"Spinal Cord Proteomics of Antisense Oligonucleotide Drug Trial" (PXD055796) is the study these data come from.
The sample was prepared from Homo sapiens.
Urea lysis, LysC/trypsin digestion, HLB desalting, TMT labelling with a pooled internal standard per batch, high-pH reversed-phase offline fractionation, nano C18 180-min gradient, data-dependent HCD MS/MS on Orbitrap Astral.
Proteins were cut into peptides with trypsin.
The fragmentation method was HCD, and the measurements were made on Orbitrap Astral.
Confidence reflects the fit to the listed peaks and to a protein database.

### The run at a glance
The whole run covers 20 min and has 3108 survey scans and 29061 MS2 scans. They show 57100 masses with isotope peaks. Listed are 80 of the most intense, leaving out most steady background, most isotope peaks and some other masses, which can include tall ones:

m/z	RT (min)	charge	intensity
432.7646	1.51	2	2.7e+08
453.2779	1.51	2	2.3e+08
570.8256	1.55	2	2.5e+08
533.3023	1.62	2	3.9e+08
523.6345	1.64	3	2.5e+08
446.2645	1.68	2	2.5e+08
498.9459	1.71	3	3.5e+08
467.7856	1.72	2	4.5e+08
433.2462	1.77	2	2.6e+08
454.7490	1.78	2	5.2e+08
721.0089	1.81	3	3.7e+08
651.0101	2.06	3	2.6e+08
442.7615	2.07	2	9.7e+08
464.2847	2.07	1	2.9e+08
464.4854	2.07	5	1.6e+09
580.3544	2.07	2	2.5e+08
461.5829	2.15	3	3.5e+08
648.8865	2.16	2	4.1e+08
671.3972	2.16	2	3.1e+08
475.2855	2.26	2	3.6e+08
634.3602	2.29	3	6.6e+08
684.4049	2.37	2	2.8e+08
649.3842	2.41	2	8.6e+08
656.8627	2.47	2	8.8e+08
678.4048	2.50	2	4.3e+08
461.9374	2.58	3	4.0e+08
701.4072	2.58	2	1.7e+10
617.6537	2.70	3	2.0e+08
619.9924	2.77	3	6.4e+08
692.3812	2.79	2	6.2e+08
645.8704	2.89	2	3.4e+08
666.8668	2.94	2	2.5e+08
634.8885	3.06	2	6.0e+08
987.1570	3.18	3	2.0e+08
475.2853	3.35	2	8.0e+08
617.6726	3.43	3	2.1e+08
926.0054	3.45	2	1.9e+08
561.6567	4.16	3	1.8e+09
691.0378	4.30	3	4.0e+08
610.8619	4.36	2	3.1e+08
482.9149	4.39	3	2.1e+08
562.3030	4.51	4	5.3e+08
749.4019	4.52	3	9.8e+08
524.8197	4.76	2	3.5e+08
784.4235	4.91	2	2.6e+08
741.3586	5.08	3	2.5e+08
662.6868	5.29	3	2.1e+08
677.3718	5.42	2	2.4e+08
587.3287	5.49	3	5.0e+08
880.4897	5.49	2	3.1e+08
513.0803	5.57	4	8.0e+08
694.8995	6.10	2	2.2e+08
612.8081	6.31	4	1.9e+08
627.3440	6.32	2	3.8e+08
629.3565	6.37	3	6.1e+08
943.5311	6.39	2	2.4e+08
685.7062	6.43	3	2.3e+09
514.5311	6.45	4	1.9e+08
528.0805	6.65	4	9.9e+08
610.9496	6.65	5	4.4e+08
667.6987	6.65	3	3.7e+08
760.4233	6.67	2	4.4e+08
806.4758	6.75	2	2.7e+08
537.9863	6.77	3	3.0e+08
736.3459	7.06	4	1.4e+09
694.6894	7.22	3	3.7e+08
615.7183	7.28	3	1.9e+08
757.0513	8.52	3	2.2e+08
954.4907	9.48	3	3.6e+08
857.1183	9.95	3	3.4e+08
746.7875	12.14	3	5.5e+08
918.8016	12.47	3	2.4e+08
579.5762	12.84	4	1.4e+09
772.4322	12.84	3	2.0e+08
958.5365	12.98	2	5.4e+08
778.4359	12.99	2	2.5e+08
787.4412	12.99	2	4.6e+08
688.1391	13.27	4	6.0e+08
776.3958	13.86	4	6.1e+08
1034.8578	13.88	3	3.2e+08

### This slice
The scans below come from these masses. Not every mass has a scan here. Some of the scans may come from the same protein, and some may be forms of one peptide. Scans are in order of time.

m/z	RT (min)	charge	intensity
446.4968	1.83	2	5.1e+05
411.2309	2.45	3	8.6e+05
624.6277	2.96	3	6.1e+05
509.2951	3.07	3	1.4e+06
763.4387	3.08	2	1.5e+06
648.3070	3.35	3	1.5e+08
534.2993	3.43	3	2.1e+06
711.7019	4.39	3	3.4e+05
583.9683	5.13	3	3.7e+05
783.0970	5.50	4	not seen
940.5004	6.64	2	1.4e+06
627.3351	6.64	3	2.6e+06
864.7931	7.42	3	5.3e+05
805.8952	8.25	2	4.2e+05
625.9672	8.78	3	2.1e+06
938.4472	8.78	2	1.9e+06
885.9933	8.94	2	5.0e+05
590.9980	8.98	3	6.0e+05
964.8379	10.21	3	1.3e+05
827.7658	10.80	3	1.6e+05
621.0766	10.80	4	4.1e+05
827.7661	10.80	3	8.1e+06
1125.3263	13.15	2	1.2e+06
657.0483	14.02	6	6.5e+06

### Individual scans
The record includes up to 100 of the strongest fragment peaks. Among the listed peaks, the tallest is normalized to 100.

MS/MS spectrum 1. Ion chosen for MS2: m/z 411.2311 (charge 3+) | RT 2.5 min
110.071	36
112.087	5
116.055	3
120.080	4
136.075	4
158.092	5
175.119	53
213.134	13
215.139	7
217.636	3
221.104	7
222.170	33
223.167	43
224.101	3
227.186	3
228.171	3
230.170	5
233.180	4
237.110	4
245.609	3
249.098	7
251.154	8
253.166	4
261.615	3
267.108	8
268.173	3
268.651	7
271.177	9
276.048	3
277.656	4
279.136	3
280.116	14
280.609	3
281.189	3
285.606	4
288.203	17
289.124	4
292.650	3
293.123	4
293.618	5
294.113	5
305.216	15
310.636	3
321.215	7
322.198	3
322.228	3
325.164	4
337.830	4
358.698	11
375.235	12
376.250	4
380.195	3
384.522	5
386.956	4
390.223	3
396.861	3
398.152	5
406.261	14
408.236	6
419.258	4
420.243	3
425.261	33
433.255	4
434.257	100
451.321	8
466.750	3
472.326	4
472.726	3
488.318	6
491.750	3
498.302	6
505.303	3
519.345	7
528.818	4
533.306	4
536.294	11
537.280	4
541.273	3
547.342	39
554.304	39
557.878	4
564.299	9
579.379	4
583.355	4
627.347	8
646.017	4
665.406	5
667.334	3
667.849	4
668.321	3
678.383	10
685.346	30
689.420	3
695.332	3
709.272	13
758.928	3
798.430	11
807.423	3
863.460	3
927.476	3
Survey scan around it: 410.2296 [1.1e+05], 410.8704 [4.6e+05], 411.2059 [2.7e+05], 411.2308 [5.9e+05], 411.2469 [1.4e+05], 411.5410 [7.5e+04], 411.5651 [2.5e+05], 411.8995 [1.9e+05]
Fragment matches:
  175.119 y_1 +R
  288.203 y_2 +I
  425.261 y_3 +H
  213.134 y_3++
  554.304 y_4 +E
  277.656 y_4++
  685.346 y_5 +M
  798.430 y_6 +I
  434.257 b_1 +[TMTpro]-E
  547.342 b_2 +I
  678.383 b_3 +M
  807.423 b_4 +E
  158.092 y_1-NH3
  271.177 y_2-NH3
  408.236 y_3-NH3
  536.294 y_4-H2O
  537.280 y_4-NH3
  268.651 y_4-H2O++
  667.334 y_5-H2O
  668.321 y_5-NH3
  406.261 a_1
  519.345 a_2
  249.098 internal EH-H2O
  267.108 internal EH
  380.195 internal EHI
  398.152 internal MEH
  110.071 imm(H)
  112.087 imm(R-NH3)
  305.216 tag ion
Leading candidate: [TMTpro]-EIMEHIR
Estimated probability: 99%

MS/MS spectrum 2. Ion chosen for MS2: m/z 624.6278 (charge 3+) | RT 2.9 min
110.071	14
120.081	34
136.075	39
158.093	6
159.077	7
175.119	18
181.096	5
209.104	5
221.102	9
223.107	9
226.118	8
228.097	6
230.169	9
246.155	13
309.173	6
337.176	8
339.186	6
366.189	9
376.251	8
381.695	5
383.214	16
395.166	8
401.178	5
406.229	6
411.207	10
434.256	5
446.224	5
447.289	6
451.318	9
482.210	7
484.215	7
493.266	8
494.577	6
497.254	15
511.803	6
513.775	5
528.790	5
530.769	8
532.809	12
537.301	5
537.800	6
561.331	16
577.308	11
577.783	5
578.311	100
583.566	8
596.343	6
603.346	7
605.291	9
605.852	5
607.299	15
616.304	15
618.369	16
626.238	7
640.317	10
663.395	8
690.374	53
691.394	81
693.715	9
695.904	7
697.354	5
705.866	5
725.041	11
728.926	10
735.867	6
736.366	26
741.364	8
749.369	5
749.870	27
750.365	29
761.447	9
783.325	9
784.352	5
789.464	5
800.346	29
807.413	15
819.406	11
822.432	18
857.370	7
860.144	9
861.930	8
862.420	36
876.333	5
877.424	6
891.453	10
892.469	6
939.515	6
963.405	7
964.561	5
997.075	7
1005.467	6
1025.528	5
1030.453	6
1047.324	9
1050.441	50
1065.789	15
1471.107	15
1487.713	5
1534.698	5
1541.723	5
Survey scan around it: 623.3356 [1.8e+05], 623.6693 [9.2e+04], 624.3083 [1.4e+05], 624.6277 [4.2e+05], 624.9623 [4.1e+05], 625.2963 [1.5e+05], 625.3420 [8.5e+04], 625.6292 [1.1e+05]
Fragment matches:
  175.119 y_1 +R
  246.155 y_2 +A
  383.214 y_3 +H
  640.317 y_5 +EQ
  800.346 y_6 +C[Carbamidomethyl]
  963.405 y_7 +Y
  482.210 y_7++
  1050.441 y_8 +S
  376.251 b_1 +[TMTpro]-A
  578.311 b_3 +SD
  691.394 b_4 +L
  822.432 b_5 +M
  158.093 y_1-NH3
  366.189 y_3-NH3
  493.266 y_4-H2O
  783.325 y_6-NH3
  891.453 b_6-H2O
  663.395 a_4
  395.166 internal EQH
  110.071 imm(H)
  136.075 imm(Y)
Leading candidate: [TMTpro]-ASDLMSYC[Carbamidomethyl]EQHAR
Estimated probability: 99%

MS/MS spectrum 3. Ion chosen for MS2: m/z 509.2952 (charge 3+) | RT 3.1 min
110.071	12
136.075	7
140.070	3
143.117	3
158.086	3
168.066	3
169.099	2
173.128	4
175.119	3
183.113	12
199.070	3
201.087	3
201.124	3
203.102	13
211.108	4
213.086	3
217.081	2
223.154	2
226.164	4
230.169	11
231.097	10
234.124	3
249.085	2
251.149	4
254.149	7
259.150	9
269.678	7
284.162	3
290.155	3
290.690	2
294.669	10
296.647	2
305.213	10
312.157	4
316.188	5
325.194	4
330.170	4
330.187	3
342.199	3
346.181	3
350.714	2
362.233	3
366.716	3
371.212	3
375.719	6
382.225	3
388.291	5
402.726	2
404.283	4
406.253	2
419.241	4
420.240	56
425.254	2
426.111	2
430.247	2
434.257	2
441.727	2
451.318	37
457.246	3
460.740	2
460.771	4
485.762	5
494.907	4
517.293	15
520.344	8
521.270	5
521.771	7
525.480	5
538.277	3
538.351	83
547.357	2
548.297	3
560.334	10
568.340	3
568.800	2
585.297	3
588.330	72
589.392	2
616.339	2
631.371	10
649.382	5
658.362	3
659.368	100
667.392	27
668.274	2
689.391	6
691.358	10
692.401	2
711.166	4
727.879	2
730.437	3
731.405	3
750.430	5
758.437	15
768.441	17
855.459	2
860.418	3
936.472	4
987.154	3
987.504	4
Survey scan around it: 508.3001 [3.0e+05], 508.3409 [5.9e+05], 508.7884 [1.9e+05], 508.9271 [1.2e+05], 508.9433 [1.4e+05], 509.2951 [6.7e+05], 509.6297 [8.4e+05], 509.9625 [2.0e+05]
Fragment matches:
  451.318 y_1 +K[TMTpro]
  226.164 y_1++
  538.351 y_2 +S
  269.678 y_2++
  667.392 y_3 +E
  768.441 y_4 +T
  434.257 y_5++ +V
  420.240 b_1 +[TMTpro]-D
  517.293 b_2 +P
  588.330 b_3 +A
  659.368 b_4 +A
  758.437 b_5 +V
  520.344 y_2-H2O
  649.382 y_3-H2O
  325.194 y_3-H2O++
  750.430 y_4-H2O
  375.719 y_4-H2O++
  425.254 y_5-H2O++
  460.771 y_6-H2O++
  560.334 a_3
  631.371 a_4
  730.437 a_5
  169.099 internal PA
  173.128 internal VT-CO
  183.113 internal VT-H2O
  199.070 internal ES-H2O
  201.124 internal VT
  203.102 internal TE-CO
  213.086 internal TE-H2O
  217.081 internal ES
  231.097 internal TE
  305.213 tag ion
Leading candidate: [TMTpro]-DPAAVTESK[TMTpro]
Estimated probability: 99%

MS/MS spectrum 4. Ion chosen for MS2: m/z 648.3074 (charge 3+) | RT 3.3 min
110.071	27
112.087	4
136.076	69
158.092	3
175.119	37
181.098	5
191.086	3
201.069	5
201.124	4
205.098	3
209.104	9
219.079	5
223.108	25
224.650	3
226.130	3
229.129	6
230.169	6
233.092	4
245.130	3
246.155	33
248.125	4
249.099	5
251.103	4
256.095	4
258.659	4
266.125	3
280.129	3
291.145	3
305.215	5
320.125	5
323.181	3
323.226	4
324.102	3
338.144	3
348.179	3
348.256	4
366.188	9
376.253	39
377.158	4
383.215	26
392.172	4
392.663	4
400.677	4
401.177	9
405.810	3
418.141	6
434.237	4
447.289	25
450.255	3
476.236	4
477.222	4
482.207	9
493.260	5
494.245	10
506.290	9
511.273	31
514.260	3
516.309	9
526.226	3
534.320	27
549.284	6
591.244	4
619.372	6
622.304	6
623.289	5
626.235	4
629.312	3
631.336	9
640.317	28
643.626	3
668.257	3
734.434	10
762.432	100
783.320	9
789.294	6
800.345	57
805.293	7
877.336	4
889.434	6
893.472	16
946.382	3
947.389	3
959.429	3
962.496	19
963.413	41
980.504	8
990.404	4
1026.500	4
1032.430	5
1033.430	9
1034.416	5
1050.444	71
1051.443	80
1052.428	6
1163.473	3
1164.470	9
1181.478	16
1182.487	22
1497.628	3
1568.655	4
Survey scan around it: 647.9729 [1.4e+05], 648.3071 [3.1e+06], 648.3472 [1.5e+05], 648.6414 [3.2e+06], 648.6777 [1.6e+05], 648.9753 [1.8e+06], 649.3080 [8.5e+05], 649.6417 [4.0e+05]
Against scan 2, this peptide measures about 71.04 Da heavier. Recurring here: that scan's y_1, y_2, y_3, y_5, y_6, y_7, y_7++ and y_8. Shifted by that mass: that scan's b_4 to 762.432 (b_5 here), b_5 to 893.472 (b_6 here).
Fragment matches:
  175.119 y_1 +R
  246.155 y_2 +A
  383.215 y_3 +H
  511.273 y_4 +Q
  640.317 y_5 +E
  800.345 y_6 +C[Carbamidomethyl]
  400.677 y_6++
  963.413 y_7 +Y
  482.207 y_7++
  1050.444 y_8 +S
  1181.478 y_9 +M
  591.244 y_9++
  376.253 b_1 +[TMTpro]-A
  447.289 b_2 +A
  534.320 b_3 +S
  762.432 b_5 +DL
  893.472 b_6 +M
  980.504 b_7 +S
  158.092 y_1-NH3
  229.129 y_2-NH3
  366.188 y_3-NH3
  493.260 y_4-H2O
  494.245 y_4-NH3
  622.304 y_5-H2O
  623.289 y_5-NH3
  783.320 y_6-NH3
  946.382 y_7-NH3
  1032.430 y_8-H2O
  1163.473 y_9-H2O
  516.309 b_3-H2O
  631.336 b_4-H2O
  962.496 b_7-H2O
  348.256 a_1
  734.434 a_5
  191.086 internal MS-CO
  201.069 internal MS-H2O
  209.104 internal HA
  219.079 internal MS
  223.108 internal SY-CO
  233.092 internal SY-H2O
  245.130 internal LM
  251.103 internal SY
  266.125 internal QH
  324.102 internal YC[Carbamidomethyl]
  418.141 internal C[Carbamidomethyl]EQ
  110.071 imm(H)
  112.087 imm(R-NH3)
  136.076 imm(Y)
  305.215 tag ion
  947.389 y_7-NH3 iso1
  1051.443 y_8 iso1
  1182.487 y_9 iso1
Leading candidate: [TMTpro]-AASDLMSYC[Carbamidomethyl]EQHAR
Estimated probability: 99%

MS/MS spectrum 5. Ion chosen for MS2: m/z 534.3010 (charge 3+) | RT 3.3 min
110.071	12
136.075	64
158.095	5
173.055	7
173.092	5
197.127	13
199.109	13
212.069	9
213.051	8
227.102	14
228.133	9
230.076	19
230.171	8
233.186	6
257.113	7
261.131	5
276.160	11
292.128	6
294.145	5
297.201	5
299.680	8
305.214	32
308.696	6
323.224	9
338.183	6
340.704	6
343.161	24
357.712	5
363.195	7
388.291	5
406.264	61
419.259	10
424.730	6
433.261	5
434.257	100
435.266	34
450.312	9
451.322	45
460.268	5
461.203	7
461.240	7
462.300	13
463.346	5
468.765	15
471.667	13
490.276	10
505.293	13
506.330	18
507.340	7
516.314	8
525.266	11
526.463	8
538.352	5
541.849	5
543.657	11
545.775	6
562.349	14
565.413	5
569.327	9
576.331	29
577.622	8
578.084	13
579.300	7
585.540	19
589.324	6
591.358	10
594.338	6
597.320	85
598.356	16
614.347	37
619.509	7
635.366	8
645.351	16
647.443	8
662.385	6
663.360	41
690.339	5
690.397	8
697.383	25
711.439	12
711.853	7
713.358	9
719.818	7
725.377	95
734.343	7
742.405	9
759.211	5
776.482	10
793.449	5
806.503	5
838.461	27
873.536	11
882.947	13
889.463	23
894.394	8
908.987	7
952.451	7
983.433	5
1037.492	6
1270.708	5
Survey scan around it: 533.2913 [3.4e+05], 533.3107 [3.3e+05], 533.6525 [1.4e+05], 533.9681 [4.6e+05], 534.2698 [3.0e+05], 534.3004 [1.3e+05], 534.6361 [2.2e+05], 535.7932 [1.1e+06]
Fragment matches:
  451.322 y_1 +K[TMTpro]
  598.356 y_2 +M[Oxidation]
  299.680 y_2++
  711.439 y_3 +L
  434.257 b_1 +[TMTpro]-E
  505.293 b_2 +A
  576.331 b_3 +A
  663.360 b_4 +S
  889.463 b_6 +PE
  647.443 y_3-CH4SO
  776.482 y_4-CH4SO
  873.536 y_5-CH4SO
  460.268 y_5-H2O++
  645.351 b_4-H2O
  742.405 b_5-H2O
  406.264 a_1
  635.366 a_4
  305.214 tag ion
Leading candidate: [TMTpro]-EAASPELM[Oxidation]K[TMTpro] isolated at M+1
Estimated probability: 99%

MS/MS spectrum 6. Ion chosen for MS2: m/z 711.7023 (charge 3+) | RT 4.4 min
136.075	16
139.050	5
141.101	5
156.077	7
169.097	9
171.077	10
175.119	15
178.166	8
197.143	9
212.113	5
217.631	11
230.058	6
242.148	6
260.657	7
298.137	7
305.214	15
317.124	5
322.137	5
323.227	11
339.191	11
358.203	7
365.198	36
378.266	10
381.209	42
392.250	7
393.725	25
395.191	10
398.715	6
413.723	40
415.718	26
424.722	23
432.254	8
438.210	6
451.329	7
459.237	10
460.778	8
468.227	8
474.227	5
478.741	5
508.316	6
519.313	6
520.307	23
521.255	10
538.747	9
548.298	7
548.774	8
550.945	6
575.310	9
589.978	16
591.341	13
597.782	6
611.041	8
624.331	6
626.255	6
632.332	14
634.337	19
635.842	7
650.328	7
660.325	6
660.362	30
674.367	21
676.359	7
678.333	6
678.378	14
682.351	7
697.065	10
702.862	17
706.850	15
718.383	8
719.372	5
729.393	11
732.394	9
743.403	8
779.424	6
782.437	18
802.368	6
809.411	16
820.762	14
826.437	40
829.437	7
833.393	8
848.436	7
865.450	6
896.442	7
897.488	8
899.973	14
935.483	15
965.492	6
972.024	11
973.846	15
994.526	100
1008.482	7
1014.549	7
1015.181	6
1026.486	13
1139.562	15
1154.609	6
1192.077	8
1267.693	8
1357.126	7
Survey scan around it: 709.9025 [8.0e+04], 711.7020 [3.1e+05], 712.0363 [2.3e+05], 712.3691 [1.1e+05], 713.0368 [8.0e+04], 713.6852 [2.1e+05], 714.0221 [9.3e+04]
Fragment matches:
  175.119 y_1 +R
  432.254 y_4 +SVA
  632.332 y_6 +AE
  729.393 y_7 +P
  365.198 y_7++
  826.437 y_8 +P
  413.723 y_8++
  897.488 y_9 +A
  994.526 y_10 +P
  634.337 y_12++ +C[Carbamidomethyl]L
  392.250 b_1 +[TMTpro]-S
  520.307 b_2 +Q
  591.341 b_3 +A
  678.378 b_4 +S
  779.424 b_5 +T
  1026.486 b_7 +SC[Carbamidomethyl]
  1139.562 b_8 +L
  809.411 y_8-NH3
  719.372 y_14-H2O++
  660.362 b_4-H2O
  848.436 b_6-H2O
  1008.482 b_7-H2O
  298.137 internal PAE
  395.191 internal PPAE
  305.214 tag ion
Leading candidate: [TMTpro]-SQASTSC[Carbamidomethyl]LPAPPAESVAR
Estimated probability: 99%

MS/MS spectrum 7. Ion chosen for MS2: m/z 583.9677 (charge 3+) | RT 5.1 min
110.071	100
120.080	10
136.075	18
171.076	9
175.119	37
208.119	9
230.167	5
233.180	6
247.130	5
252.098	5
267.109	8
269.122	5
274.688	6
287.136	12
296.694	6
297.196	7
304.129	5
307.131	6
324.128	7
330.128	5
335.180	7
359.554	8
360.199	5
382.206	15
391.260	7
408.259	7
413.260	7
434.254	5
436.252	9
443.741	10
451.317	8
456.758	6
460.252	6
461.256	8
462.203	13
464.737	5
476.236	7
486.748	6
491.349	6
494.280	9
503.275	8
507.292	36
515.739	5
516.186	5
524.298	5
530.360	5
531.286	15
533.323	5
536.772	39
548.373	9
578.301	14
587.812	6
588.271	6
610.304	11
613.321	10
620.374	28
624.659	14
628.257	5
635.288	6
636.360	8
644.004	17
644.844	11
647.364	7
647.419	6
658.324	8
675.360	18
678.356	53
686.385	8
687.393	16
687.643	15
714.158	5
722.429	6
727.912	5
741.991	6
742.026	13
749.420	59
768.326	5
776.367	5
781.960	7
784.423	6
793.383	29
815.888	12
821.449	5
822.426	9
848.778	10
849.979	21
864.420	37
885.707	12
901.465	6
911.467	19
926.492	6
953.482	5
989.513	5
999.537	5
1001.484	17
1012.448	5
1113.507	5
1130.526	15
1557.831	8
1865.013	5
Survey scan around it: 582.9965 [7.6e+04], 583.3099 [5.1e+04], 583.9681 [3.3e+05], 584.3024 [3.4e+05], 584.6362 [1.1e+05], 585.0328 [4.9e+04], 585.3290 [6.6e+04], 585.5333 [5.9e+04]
Fragment matches:
  175.119 y_1 +R
  460.252 y_4 +GVE
  531.286 y_5 +A
  678.356 y_6 +F
  793.383 y_7 +D
  864.420 y_8 +A
  1001.484 y_9 +H
  1130.526 y_10 +E
  436.252 b_1 +[TMTpro]-M
  507.292 b_2 +A
  620.374 b_3 +I
  749.420 b_4 +E
  443.741 b_5++ +H
  536.772 b_7++ +AD
  610.304 b_8++ +F
  287.136 y_2-NH3
  776.367 y_7-NH3
  1113.507 y_10-NH3
  408.259 a_1
  578.301 precursor-NH3+++
  267.109 internal EH
  324.128 internal HAD
  110.071 imm(H)
  120.080 imm(F)
Leading candidate: [TMTpro]-MAIEHADFAGVER
Estimated probability: 99%

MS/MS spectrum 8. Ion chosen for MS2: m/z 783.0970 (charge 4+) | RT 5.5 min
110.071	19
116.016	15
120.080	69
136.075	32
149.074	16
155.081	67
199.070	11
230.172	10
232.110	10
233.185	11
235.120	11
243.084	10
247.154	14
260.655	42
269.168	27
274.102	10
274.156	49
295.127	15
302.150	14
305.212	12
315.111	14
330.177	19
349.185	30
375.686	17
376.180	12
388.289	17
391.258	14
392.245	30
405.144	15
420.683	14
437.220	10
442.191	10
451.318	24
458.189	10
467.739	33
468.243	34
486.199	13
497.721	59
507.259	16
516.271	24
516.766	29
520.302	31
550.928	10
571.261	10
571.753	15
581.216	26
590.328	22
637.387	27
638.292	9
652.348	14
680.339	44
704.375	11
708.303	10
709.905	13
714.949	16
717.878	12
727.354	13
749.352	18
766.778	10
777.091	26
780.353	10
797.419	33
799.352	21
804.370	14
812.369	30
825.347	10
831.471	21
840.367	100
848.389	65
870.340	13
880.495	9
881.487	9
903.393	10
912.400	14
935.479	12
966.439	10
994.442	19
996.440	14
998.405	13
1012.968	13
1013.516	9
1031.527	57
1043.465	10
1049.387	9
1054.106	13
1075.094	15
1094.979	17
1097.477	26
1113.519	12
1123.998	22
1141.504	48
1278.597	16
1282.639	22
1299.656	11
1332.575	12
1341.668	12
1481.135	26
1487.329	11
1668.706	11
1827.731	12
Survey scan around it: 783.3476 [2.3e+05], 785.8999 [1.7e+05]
Fragment matches:
  451.318 y_1 +K[TMTpro]
  637.387 y_3 +AD
  797.419 y_4 +C[Carbamidomethyl]
  467.739 y_5++ +H
  1031.527 y_6 +P
  516.271 y_6++
  804.370 y_11++
  912.400 y_13++ +ES
  392.245 b_1 +[TMTpro]-S
  520.302 b_2 +Q
  680.339 b_3 +C[Carbamidomethyl]
  840.367 b_4 +C[Carbamidomethyl]
  994.442 b_6 +PG
  1141.504 b_7 +F
  1013.516 y_6-H2O
  507.259 y_6-H2O++
  903.393 y_13-H2O++
  652.348 a_3
  812.369 a_4
  1113.519 a_7
  274.102 internal ESG
  302.150 internal PGF
  315.111 internal C[Carbamidomethyl]PG
  405.144 internal SGEM
  581.216 internal PHC[Carbamidomethyl]AD
  110.071 imm(H)
  120.080 imm(F)
  136.075 imm(Y)
  305.212 tag ion
  468.243 y_5++ iso1
Leading candidate: [TMTpro]-SQC[Carbamidomethyl]C[Carbamidomethyl]PGFYESGEMC[Carbamidomethyl]VPHC[Carbamidomethyl]ADK[TMTpro] isolated at M+2
Estimated probability: 99%

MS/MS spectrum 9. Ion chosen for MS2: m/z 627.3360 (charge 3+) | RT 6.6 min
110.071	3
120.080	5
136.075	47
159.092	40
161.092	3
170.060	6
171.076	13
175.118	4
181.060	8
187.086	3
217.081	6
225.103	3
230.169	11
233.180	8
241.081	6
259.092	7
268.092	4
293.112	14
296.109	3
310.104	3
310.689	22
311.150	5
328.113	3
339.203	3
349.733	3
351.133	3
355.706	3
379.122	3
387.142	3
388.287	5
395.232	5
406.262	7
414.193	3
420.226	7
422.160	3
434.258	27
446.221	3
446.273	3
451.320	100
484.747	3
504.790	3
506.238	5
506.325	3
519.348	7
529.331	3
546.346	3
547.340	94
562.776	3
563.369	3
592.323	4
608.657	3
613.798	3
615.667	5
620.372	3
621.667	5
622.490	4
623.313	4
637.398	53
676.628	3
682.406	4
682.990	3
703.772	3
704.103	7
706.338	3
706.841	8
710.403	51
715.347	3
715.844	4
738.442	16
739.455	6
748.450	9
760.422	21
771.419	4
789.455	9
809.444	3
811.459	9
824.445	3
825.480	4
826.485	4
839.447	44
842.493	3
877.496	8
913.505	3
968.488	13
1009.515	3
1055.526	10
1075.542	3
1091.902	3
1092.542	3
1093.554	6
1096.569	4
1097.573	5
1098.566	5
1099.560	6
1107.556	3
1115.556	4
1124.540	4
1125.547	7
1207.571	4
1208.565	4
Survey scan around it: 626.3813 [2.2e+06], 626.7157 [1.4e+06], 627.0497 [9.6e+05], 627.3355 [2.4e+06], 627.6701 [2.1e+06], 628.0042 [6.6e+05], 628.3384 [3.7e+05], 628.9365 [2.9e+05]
Fragment matches:
  451.320 y_1 +K[TMTpro]
  637.398 y_2 +W
  738.442 y_3 +T
  825.480 y_4 +S
  434.258 b_1 +[TMTpro]-E
  547.340 b_2 +I
  710.403 b_3 +Y
  839.447 b_4 +E
  968.488 b_5 +E
  1055.526 b_6 +S
  620.372 y_2-NH3
  310.689 y_2-NH3++
  529.331 b_2-H2O
  1124.540 b_7-H2O
  406.262 a_1
  519.348 a_2
  682.406 a_3
  217.081 internal ES
  241.081 internal EE-H2O
  259.092 internal EE
  293.112 internal YE
  136.075 imm(Y)
  159.092 imm(W)
  826.485 y_4 iso1
Leading candidate: [TMTpro]-EIYEESSTWK[TMTpro]
Estimated probability: 99%

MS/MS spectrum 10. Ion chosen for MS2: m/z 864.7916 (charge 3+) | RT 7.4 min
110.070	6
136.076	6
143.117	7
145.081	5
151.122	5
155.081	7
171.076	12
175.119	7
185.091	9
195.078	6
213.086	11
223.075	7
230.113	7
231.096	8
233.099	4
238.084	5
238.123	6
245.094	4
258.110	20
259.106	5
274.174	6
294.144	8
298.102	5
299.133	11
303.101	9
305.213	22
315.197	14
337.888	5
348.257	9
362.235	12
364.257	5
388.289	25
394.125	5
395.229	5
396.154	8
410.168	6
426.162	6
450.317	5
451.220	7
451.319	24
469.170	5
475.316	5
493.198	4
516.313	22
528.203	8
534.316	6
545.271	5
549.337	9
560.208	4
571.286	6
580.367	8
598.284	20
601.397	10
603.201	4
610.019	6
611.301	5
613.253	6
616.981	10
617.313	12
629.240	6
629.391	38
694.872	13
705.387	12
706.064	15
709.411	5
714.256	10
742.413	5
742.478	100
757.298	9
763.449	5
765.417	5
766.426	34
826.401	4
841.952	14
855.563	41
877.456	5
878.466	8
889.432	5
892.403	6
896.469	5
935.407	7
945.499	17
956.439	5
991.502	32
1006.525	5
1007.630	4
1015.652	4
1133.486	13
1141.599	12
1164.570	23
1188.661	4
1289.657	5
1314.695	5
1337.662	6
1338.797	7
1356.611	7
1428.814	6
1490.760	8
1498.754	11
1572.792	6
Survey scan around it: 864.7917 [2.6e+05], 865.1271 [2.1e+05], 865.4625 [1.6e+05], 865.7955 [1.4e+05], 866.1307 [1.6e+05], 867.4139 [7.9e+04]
Fragment matches:
  451.319 y_1 +K[TMTpro]
  580.367 y_2 +E
  709.411 y_3 +E
  766.426 y_4 +G
  1164.570 y_8
  362.235 b_1 +[TMTpro]-G
  516.313 b_3 +PG
  629.391 b_4 +L
  742.478 b_5 +I
  855.563 b_6 +I
  1428.814 b_11
  877.456 y_5-H2O
  545.271 y_7-H2O++
  601.397 a_4
  305.213 tag ion
Leading candidate: [TMTpro]-GPGLIISTQEQGPDEGEEK[TMTpro]
Estimated probability: 99%

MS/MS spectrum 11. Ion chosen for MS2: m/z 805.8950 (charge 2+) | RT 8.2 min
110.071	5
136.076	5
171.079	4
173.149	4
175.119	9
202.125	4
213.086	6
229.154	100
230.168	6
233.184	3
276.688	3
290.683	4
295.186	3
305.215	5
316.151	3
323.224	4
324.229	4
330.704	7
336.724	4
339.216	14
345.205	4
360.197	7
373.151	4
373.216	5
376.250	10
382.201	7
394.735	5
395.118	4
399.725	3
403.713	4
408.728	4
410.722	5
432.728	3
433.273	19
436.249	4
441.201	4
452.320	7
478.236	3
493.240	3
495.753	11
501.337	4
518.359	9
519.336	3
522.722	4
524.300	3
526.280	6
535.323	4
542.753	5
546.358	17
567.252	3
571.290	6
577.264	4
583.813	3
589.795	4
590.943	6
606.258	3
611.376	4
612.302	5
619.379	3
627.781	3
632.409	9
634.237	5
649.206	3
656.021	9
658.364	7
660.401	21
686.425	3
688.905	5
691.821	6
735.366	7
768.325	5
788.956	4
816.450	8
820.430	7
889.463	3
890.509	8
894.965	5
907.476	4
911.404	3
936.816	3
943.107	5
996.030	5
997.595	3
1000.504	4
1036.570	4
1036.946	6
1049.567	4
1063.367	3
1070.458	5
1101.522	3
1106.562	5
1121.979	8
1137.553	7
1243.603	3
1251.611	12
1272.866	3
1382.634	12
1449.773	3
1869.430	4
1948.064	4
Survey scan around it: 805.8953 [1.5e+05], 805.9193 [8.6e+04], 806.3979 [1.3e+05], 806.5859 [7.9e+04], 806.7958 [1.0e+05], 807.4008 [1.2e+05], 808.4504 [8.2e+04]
Fragment matches:
  229.154 y_2 +PI
  360.197 y_3 +M
  376.250 b_1 +[TMTpro]-A
  433.273 b_2 +G
  546.358 b_3 +L
  660.401 b_4 +N
  820.430 b_5 +C[Carbamidomethyl]
  1137.553 b_8 +STE
  1251.611 b_9 +N
  1382.634 b_10 +M
  889.463 b_6-H2O
  518.359 a_3
  632.409 a_4
  305.215 tag ion
Leading candidate: [TMTpro]-AGLNC[Carbamidomethyl]STENMPI
Estimated probability: 99%

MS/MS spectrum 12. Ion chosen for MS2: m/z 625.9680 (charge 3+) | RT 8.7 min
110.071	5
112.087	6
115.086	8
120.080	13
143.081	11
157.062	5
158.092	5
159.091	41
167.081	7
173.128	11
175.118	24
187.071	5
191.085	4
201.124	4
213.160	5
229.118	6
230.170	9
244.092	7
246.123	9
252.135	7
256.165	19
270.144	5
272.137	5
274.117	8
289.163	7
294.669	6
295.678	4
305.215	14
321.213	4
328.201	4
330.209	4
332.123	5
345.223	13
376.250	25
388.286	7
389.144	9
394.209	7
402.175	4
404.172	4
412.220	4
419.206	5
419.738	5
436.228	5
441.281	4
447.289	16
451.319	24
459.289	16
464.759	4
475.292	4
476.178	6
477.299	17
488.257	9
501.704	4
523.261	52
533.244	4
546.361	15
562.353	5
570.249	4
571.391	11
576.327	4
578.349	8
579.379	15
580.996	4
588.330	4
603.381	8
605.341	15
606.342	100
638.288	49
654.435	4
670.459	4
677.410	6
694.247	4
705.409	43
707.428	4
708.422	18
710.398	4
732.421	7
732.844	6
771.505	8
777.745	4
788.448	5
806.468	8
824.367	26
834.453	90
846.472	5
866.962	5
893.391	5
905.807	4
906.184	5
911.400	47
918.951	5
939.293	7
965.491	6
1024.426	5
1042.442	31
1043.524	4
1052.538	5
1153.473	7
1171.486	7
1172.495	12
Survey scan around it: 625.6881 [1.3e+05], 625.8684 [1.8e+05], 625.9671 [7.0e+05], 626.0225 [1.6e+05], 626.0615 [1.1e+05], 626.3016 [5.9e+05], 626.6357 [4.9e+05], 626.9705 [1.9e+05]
Fragment matches:
  175.118 y_1 +R
  289.163 y_2 +N
  436.228 y_3 +F
  523.261 y_4 +S
  638.288 y_5 +D
  824.367 y_6 +W
  911.400 y_7 +S
  1042.442 y_8 +M
  1171.486 y_9 +E
  376.250 b_1 +[TMTpro]-A
  477.299 b_2 +T
  606.342 b_3 +E
  705.409 b_4 +V
  834.453 b_5 +E
  965.491 b_6 +M
  158.092 y_1-NH3
  272.137 y_2-NH3
  419.206 y_3-NH3
  404.172 y_6-NH3++
  893.391 y_7-H2O
  1024.426 y_8-H2O
  1153.473 y_9-H2O
  459.289 b_2-H2O
  588.330 b_3-H2O
  578.349 a_3
  677.410 a_4
  201.124 internal EV-CO
  229.118 internal EV
  246.123 internal SW-CO
  274.117 internal SW
  389.144 internal SWD
  476.178 internal SWDS
  112.087 imm(R-NH3)
  120.080 imm(F)
  159.091 imm(W)
  305.215 tag ion
Leading candidate: [TMTpro]-ATEVEMSWDSFNR
Estimated probability: 99%

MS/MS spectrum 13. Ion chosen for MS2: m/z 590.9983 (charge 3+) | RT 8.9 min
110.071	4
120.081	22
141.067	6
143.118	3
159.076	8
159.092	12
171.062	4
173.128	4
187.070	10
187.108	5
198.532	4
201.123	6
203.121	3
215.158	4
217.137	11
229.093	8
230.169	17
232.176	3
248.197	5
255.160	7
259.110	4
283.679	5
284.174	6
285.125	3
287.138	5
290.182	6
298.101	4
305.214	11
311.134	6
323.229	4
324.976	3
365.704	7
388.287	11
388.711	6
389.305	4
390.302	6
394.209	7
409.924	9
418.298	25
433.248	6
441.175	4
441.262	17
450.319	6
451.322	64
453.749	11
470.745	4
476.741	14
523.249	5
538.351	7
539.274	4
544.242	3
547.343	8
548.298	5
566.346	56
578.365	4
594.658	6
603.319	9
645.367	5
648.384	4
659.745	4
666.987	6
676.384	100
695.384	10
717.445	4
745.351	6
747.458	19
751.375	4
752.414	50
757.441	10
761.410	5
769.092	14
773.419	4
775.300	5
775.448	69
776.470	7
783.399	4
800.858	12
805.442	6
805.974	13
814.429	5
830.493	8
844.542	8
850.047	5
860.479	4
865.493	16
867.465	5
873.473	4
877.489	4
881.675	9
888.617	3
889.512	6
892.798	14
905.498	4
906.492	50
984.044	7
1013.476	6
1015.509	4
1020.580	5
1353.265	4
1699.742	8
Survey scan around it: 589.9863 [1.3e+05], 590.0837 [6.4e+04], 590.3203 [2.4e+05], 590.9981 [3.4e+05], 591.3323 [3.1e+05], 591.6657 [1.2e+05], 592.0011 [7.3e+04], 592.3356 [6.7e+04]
Fragment matches:
  451.322 y_1 +K[TMTpro]
  566.346 y_2 +D
  283.679 y_2++
  695.384 y_3 +E
  752.414 y_4 +G
  865.493 y_5 +I
  433.248 y_5++
  548.298 y_7++ +VM
  418.298 b_1 +[TMTpro]-I
  547.343 b_2 +E
  676.384 b_3 +E
  775.448 b_4 +V
  906.492 b_5 +M
  757.441 b_4-H2O
  390.302 a_1
  648.384 a_3
  747.458 a_4
  159.076 internal GE-CO
  187.070 internal GE
  305.214 tag ion
Leading candidate: [TMTpro]-IEEVMIGEDK[TMTpro]
Estimated probability: 99%

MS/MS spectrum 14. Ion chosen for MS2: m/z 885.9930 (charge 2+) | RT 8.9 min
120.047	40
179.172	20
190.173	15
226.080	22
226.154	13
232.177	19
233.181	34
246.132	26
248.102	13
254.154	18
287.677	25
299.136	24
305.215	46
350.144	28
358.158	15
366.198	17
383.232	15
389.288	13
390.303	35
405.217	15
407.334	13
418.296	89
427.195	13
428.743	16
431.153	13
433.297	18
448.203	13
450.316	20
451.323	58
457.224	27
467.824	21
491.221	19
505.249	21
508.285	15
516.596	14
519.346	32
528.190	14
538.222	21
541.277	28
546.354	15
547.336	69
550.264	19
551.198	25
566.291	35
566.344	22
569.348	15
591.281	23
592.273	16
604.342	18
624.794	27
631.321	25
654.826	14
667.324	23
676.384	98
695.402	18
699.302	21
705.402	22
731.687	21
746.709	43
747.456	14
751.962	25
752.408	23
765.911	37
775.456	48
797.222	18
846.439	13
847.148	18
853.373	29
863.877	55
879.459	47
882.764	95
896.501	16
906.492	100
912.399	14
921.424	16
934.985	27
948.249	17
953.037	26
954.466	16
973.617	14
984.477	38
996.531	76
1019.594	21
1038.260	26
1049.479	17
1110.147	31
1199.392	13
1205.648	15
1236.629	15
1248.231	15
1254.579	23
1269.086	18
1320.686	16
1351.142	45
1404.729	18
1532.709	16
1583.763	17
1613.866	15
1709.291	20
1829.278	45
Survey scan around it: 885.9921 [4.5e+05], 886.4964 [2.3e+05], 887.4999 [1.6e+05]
The same neutral mass as scan 13, at another charge and at about the same time. Shared peaks include that scan's b_1, b_2, b_3, b_4, b_5, y_1, y_2 and y_4.
Fragment matches:
  451.323 y_1 +K[TMTpro]
  566.344 y_2 +D
  695.402 y_3 +E
  752.408 y_4 +G
  996.531 y_6 +MI
  418.296 b_1 +[TMTpro]-I
  547.336 b_2 +E
  676.384 b_3 +E
  775.456 b_4 +V
  906.492 b_5 +M
  1019.594 b_6 +I
  1205.648 b_8 +GE
  1320.686 b_9 +D
  390.303 a_1
  519.346 a_2
  747.456 a_4
  358.158 internal EEV
  305.215 tag ion
Leading candidate: [TMTpro]-IEEVMIGEDK[TMTpro]
Estimated probability: 99%

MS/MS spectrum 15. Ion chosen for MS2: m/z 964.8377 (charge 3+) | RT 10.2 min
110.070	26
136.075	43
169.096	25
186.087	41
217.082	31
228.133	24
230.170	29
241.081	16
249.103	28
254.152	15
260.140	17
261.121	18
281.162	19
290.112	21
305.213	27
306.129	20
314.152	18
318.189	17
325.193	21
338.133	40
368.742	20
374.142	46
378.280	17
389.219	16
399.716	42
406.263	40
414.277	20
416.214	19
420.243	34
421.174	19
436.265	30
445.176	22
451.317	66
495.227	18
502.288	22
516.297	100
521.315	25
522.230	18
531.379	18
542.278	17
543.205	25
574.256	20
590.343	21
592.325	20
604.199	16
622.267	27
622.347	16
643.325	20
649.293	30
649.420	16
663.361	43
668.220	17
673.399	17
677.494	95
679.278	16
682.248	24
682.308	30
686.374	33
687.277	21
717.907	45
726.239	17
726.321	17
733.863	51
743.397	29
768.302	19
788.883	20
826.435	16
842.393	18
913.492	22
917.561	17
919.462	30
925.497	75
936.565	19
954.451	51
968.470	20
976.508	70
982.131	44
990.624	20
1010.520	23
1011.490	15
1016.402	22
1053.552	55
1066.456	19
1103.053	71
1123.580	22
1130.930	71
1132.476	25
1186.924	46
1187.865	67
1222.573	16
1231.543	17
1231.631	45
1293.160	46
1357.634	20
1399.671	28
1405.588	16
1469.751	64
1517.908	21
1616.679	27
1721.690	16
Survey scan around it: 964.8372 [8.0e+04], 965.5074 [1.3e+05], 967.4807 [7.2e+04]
Fragment matches:
  451.317 y_1 +K[TMTpro]
  677.494 y_3 +LL
  990.624 y_6 +NQA
  717.907 y_10++
  406.263 b_1 +[TMTpro]-T
  592.325 b_3 +GE
  663.361 b_4 +A
  826.435 b_5 +Y
  925.497 b_6 +V
  1053.552 b_7 +Q
  136.075 imm(Y)
  305.213 tag ion
Leading candidate: [TMTpro]-TGEAYVQFEEPEM[Oxidation]ANQALLK[TMTpro]
Estimated probability: 99%

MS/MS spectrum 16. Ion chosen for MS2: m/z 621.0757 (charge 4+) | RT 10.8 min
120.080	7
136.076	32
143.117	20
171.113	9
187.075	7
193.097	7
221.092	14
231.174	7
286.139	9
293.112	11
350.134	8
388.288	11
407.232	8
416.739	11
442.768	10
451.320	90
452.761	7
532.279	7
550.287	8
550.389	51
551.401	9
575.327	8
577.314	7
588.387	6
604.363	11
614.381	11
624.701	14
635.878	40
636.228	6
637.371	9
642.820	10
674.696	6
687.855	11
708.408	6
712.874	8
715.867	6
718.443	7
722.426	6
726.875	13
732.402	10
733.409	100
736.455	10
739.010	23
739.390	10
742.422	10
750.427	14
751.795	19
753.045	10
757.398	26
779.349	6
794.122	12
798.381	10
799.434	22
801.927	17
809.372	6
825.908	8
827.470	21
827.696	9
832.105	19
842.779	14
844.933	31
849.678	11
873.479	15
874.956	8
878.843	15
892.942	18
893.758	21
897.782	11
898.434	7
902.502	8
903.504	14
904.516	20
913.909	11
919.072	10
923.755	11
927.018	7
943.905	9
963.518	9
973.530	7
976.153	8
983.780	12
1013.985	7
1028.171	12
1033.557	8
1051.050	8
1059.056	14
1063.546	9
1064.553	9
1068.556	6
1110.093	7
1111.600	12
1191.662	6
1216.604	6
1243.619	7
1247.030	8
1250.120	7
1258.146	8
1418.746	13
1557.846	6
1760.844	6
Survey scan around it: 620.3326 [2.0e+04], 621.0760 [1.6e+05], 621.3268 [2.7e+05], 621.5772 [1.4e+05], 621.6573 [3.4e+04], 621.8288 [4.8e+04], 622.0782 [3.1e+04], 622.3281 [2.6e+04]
Fragment matches:
  451.320 y_1 +K[TMTpro]
  550.389 y_2 +V
  736.455 y_4 +DA
  1418.746 y_10
  874.956 y_13++ +VAC[Carbamidomethyl]
  604.363 b_3 +[TMTpro]-ADI
  733.409 b_4 +E
  903.504 b_6 +VA
  1063.546 b_7 +C[Carbamidomethyl]
  718.443 y_4-H2O
  286.139 internal GID
  350.134 internal GYE
  136.076 imm(Y)
  1064.553 b_7 iso1
Leading candidate: [TMTpro]-ADIEVAC[Carbamidomethyl]YGYEGIDAVK[TMTpro]
Estimated probability: 90%

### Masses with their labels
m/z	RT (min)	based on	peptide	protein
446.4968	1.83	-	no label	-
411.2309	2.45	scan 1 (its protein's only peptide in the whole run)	[TMTpro]-EIMEHIR	MRPS25 (rests on one peptide)
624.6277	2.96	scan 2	[TMTpro]-ASDLMSYC[Carbamidomethyl]EQHAR	GNG7
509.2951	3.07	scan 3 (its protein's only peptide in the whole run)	[TMTpro]-DPAAVTESK[TMTpro]	HM13 (rests on one peptide)
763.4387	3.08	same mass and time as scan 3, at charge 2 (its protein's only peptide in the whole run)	[TMTpro]-DPAAVTESK[TMTpro]	HM13 (rests on one peptide)
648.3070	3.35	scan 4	[TMTpro]-AASDLMSYC[Carbamidomethyl]EQHAR	GNG7
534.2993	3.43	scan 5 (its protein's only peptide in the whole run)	[TMTpro]-EAASPELM[Oxidation]K[TMTpro] isolated at M+1	AVIL (rests on one peptide)
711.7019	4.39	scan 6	[TMTpro]-SQASTSC[Carbamidomethyl]LPAPPAESVAR	APBB1
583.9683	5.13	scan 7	[TMTpro]-MAIEHADFAGVER	CCT2
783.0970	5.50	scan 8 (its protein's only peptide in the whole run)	[TMTpro]-SQC[Carbamidomethyl]C[Carbamidomethyl]PGFYESGEMC[Carbamidomethyl]VPHC[Carbamidomethyl]ADK[TMTpro] isolated at M+2	MEGF10 (rests on one peptide)
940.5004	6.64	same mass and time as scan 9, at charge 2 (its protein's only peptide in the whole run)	[TMTpro]-EIYEESSTWK[TMTpro]	MOCS2 (rests on one peptide)
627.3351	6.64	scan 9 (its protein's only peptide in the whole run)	[TMTpro]-EIYEESSTWK[TMTpro]	MOCS2 (rests on one peptide)
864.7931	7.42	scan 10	[TMTpro]-GPGLIISTQEQGPDEGEEK[TMTpro]	APBB1
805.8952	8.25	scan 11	[TMTpro]-AGLNC[Carbamidomethyl]STENMPI	EIF2S1
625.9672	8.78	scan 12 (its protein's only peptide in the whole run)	[TMTpro]-ATEVEMSWDSFNR	AVIL (rests on one peptide)
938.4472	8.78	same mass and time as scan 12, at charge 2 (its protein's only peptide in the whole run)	[TMTpro]-ATEVEMSWDSFNR	AVIL (rests on one peptide)
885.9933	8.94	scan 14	[TMTpro]-IEEVMIGEDK[TMTpro]	CCT2
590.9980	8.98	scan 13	[TMTpro]-IEEVMIGEDK[TMTpro]	CCT2
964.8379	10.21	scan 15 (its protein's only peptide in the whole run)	[TMTpro]-TGEAYVQFEEPEM[Oxidation]ANQALLK[TMTpro]	GRSF1 (rests on one peptide)
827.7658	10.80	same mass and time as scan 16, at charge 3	[TMTpro]-ADIEVAC[Carbamidomethyl]YGYEGIDAVK[TMTpro]	EIF2S1
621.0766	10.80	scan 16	[TMTpro]-ADIEVAC[Carbamidomethyl]YGYEGIDAVK[TMTpro]	EIF2S1
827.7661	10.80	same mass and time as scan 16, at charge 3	[TMTpro]-ADIEVAC[Carbamidomethyl]YGYEGIDAVK[TMTpro]	EIF2S1
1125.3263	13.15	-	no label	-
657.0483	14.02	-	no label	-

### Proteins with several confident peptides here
- Scans 2 and 4: 2 peptides of Guanine nucleotide-binding protein G(I)/G(S)/G(O) subunit gamma-7 (GNG7, O60262). These scans cover residues 31-44 of its 68 residues.
- Scans 5 and 12: 2 peptides of Advillin (AVIL, O75366). These scans cover residues 147-159 and 213-221 of its 819 residues.
- Scans 6 and 10: 2 peptides of Amyloid beta precursor protein binding family B member 1 (APBB1, O00213). These scans cover residues 134-152 and 666-683 of its 710 residues.
- Scans 7, 13 and 14: 2 peptides of T-complex protein 1 subunit beta (CCT2, P78371). These scans cover residues 310-322 and 349-358 of its 535 residues.
- Scans 11 and 16: 2 peptides of Eukaryotic translation initiation factor 2 subunit 1 (EIF2S1, P05198). These scans cover residues 193-209 and 214-225 of its 315 residues.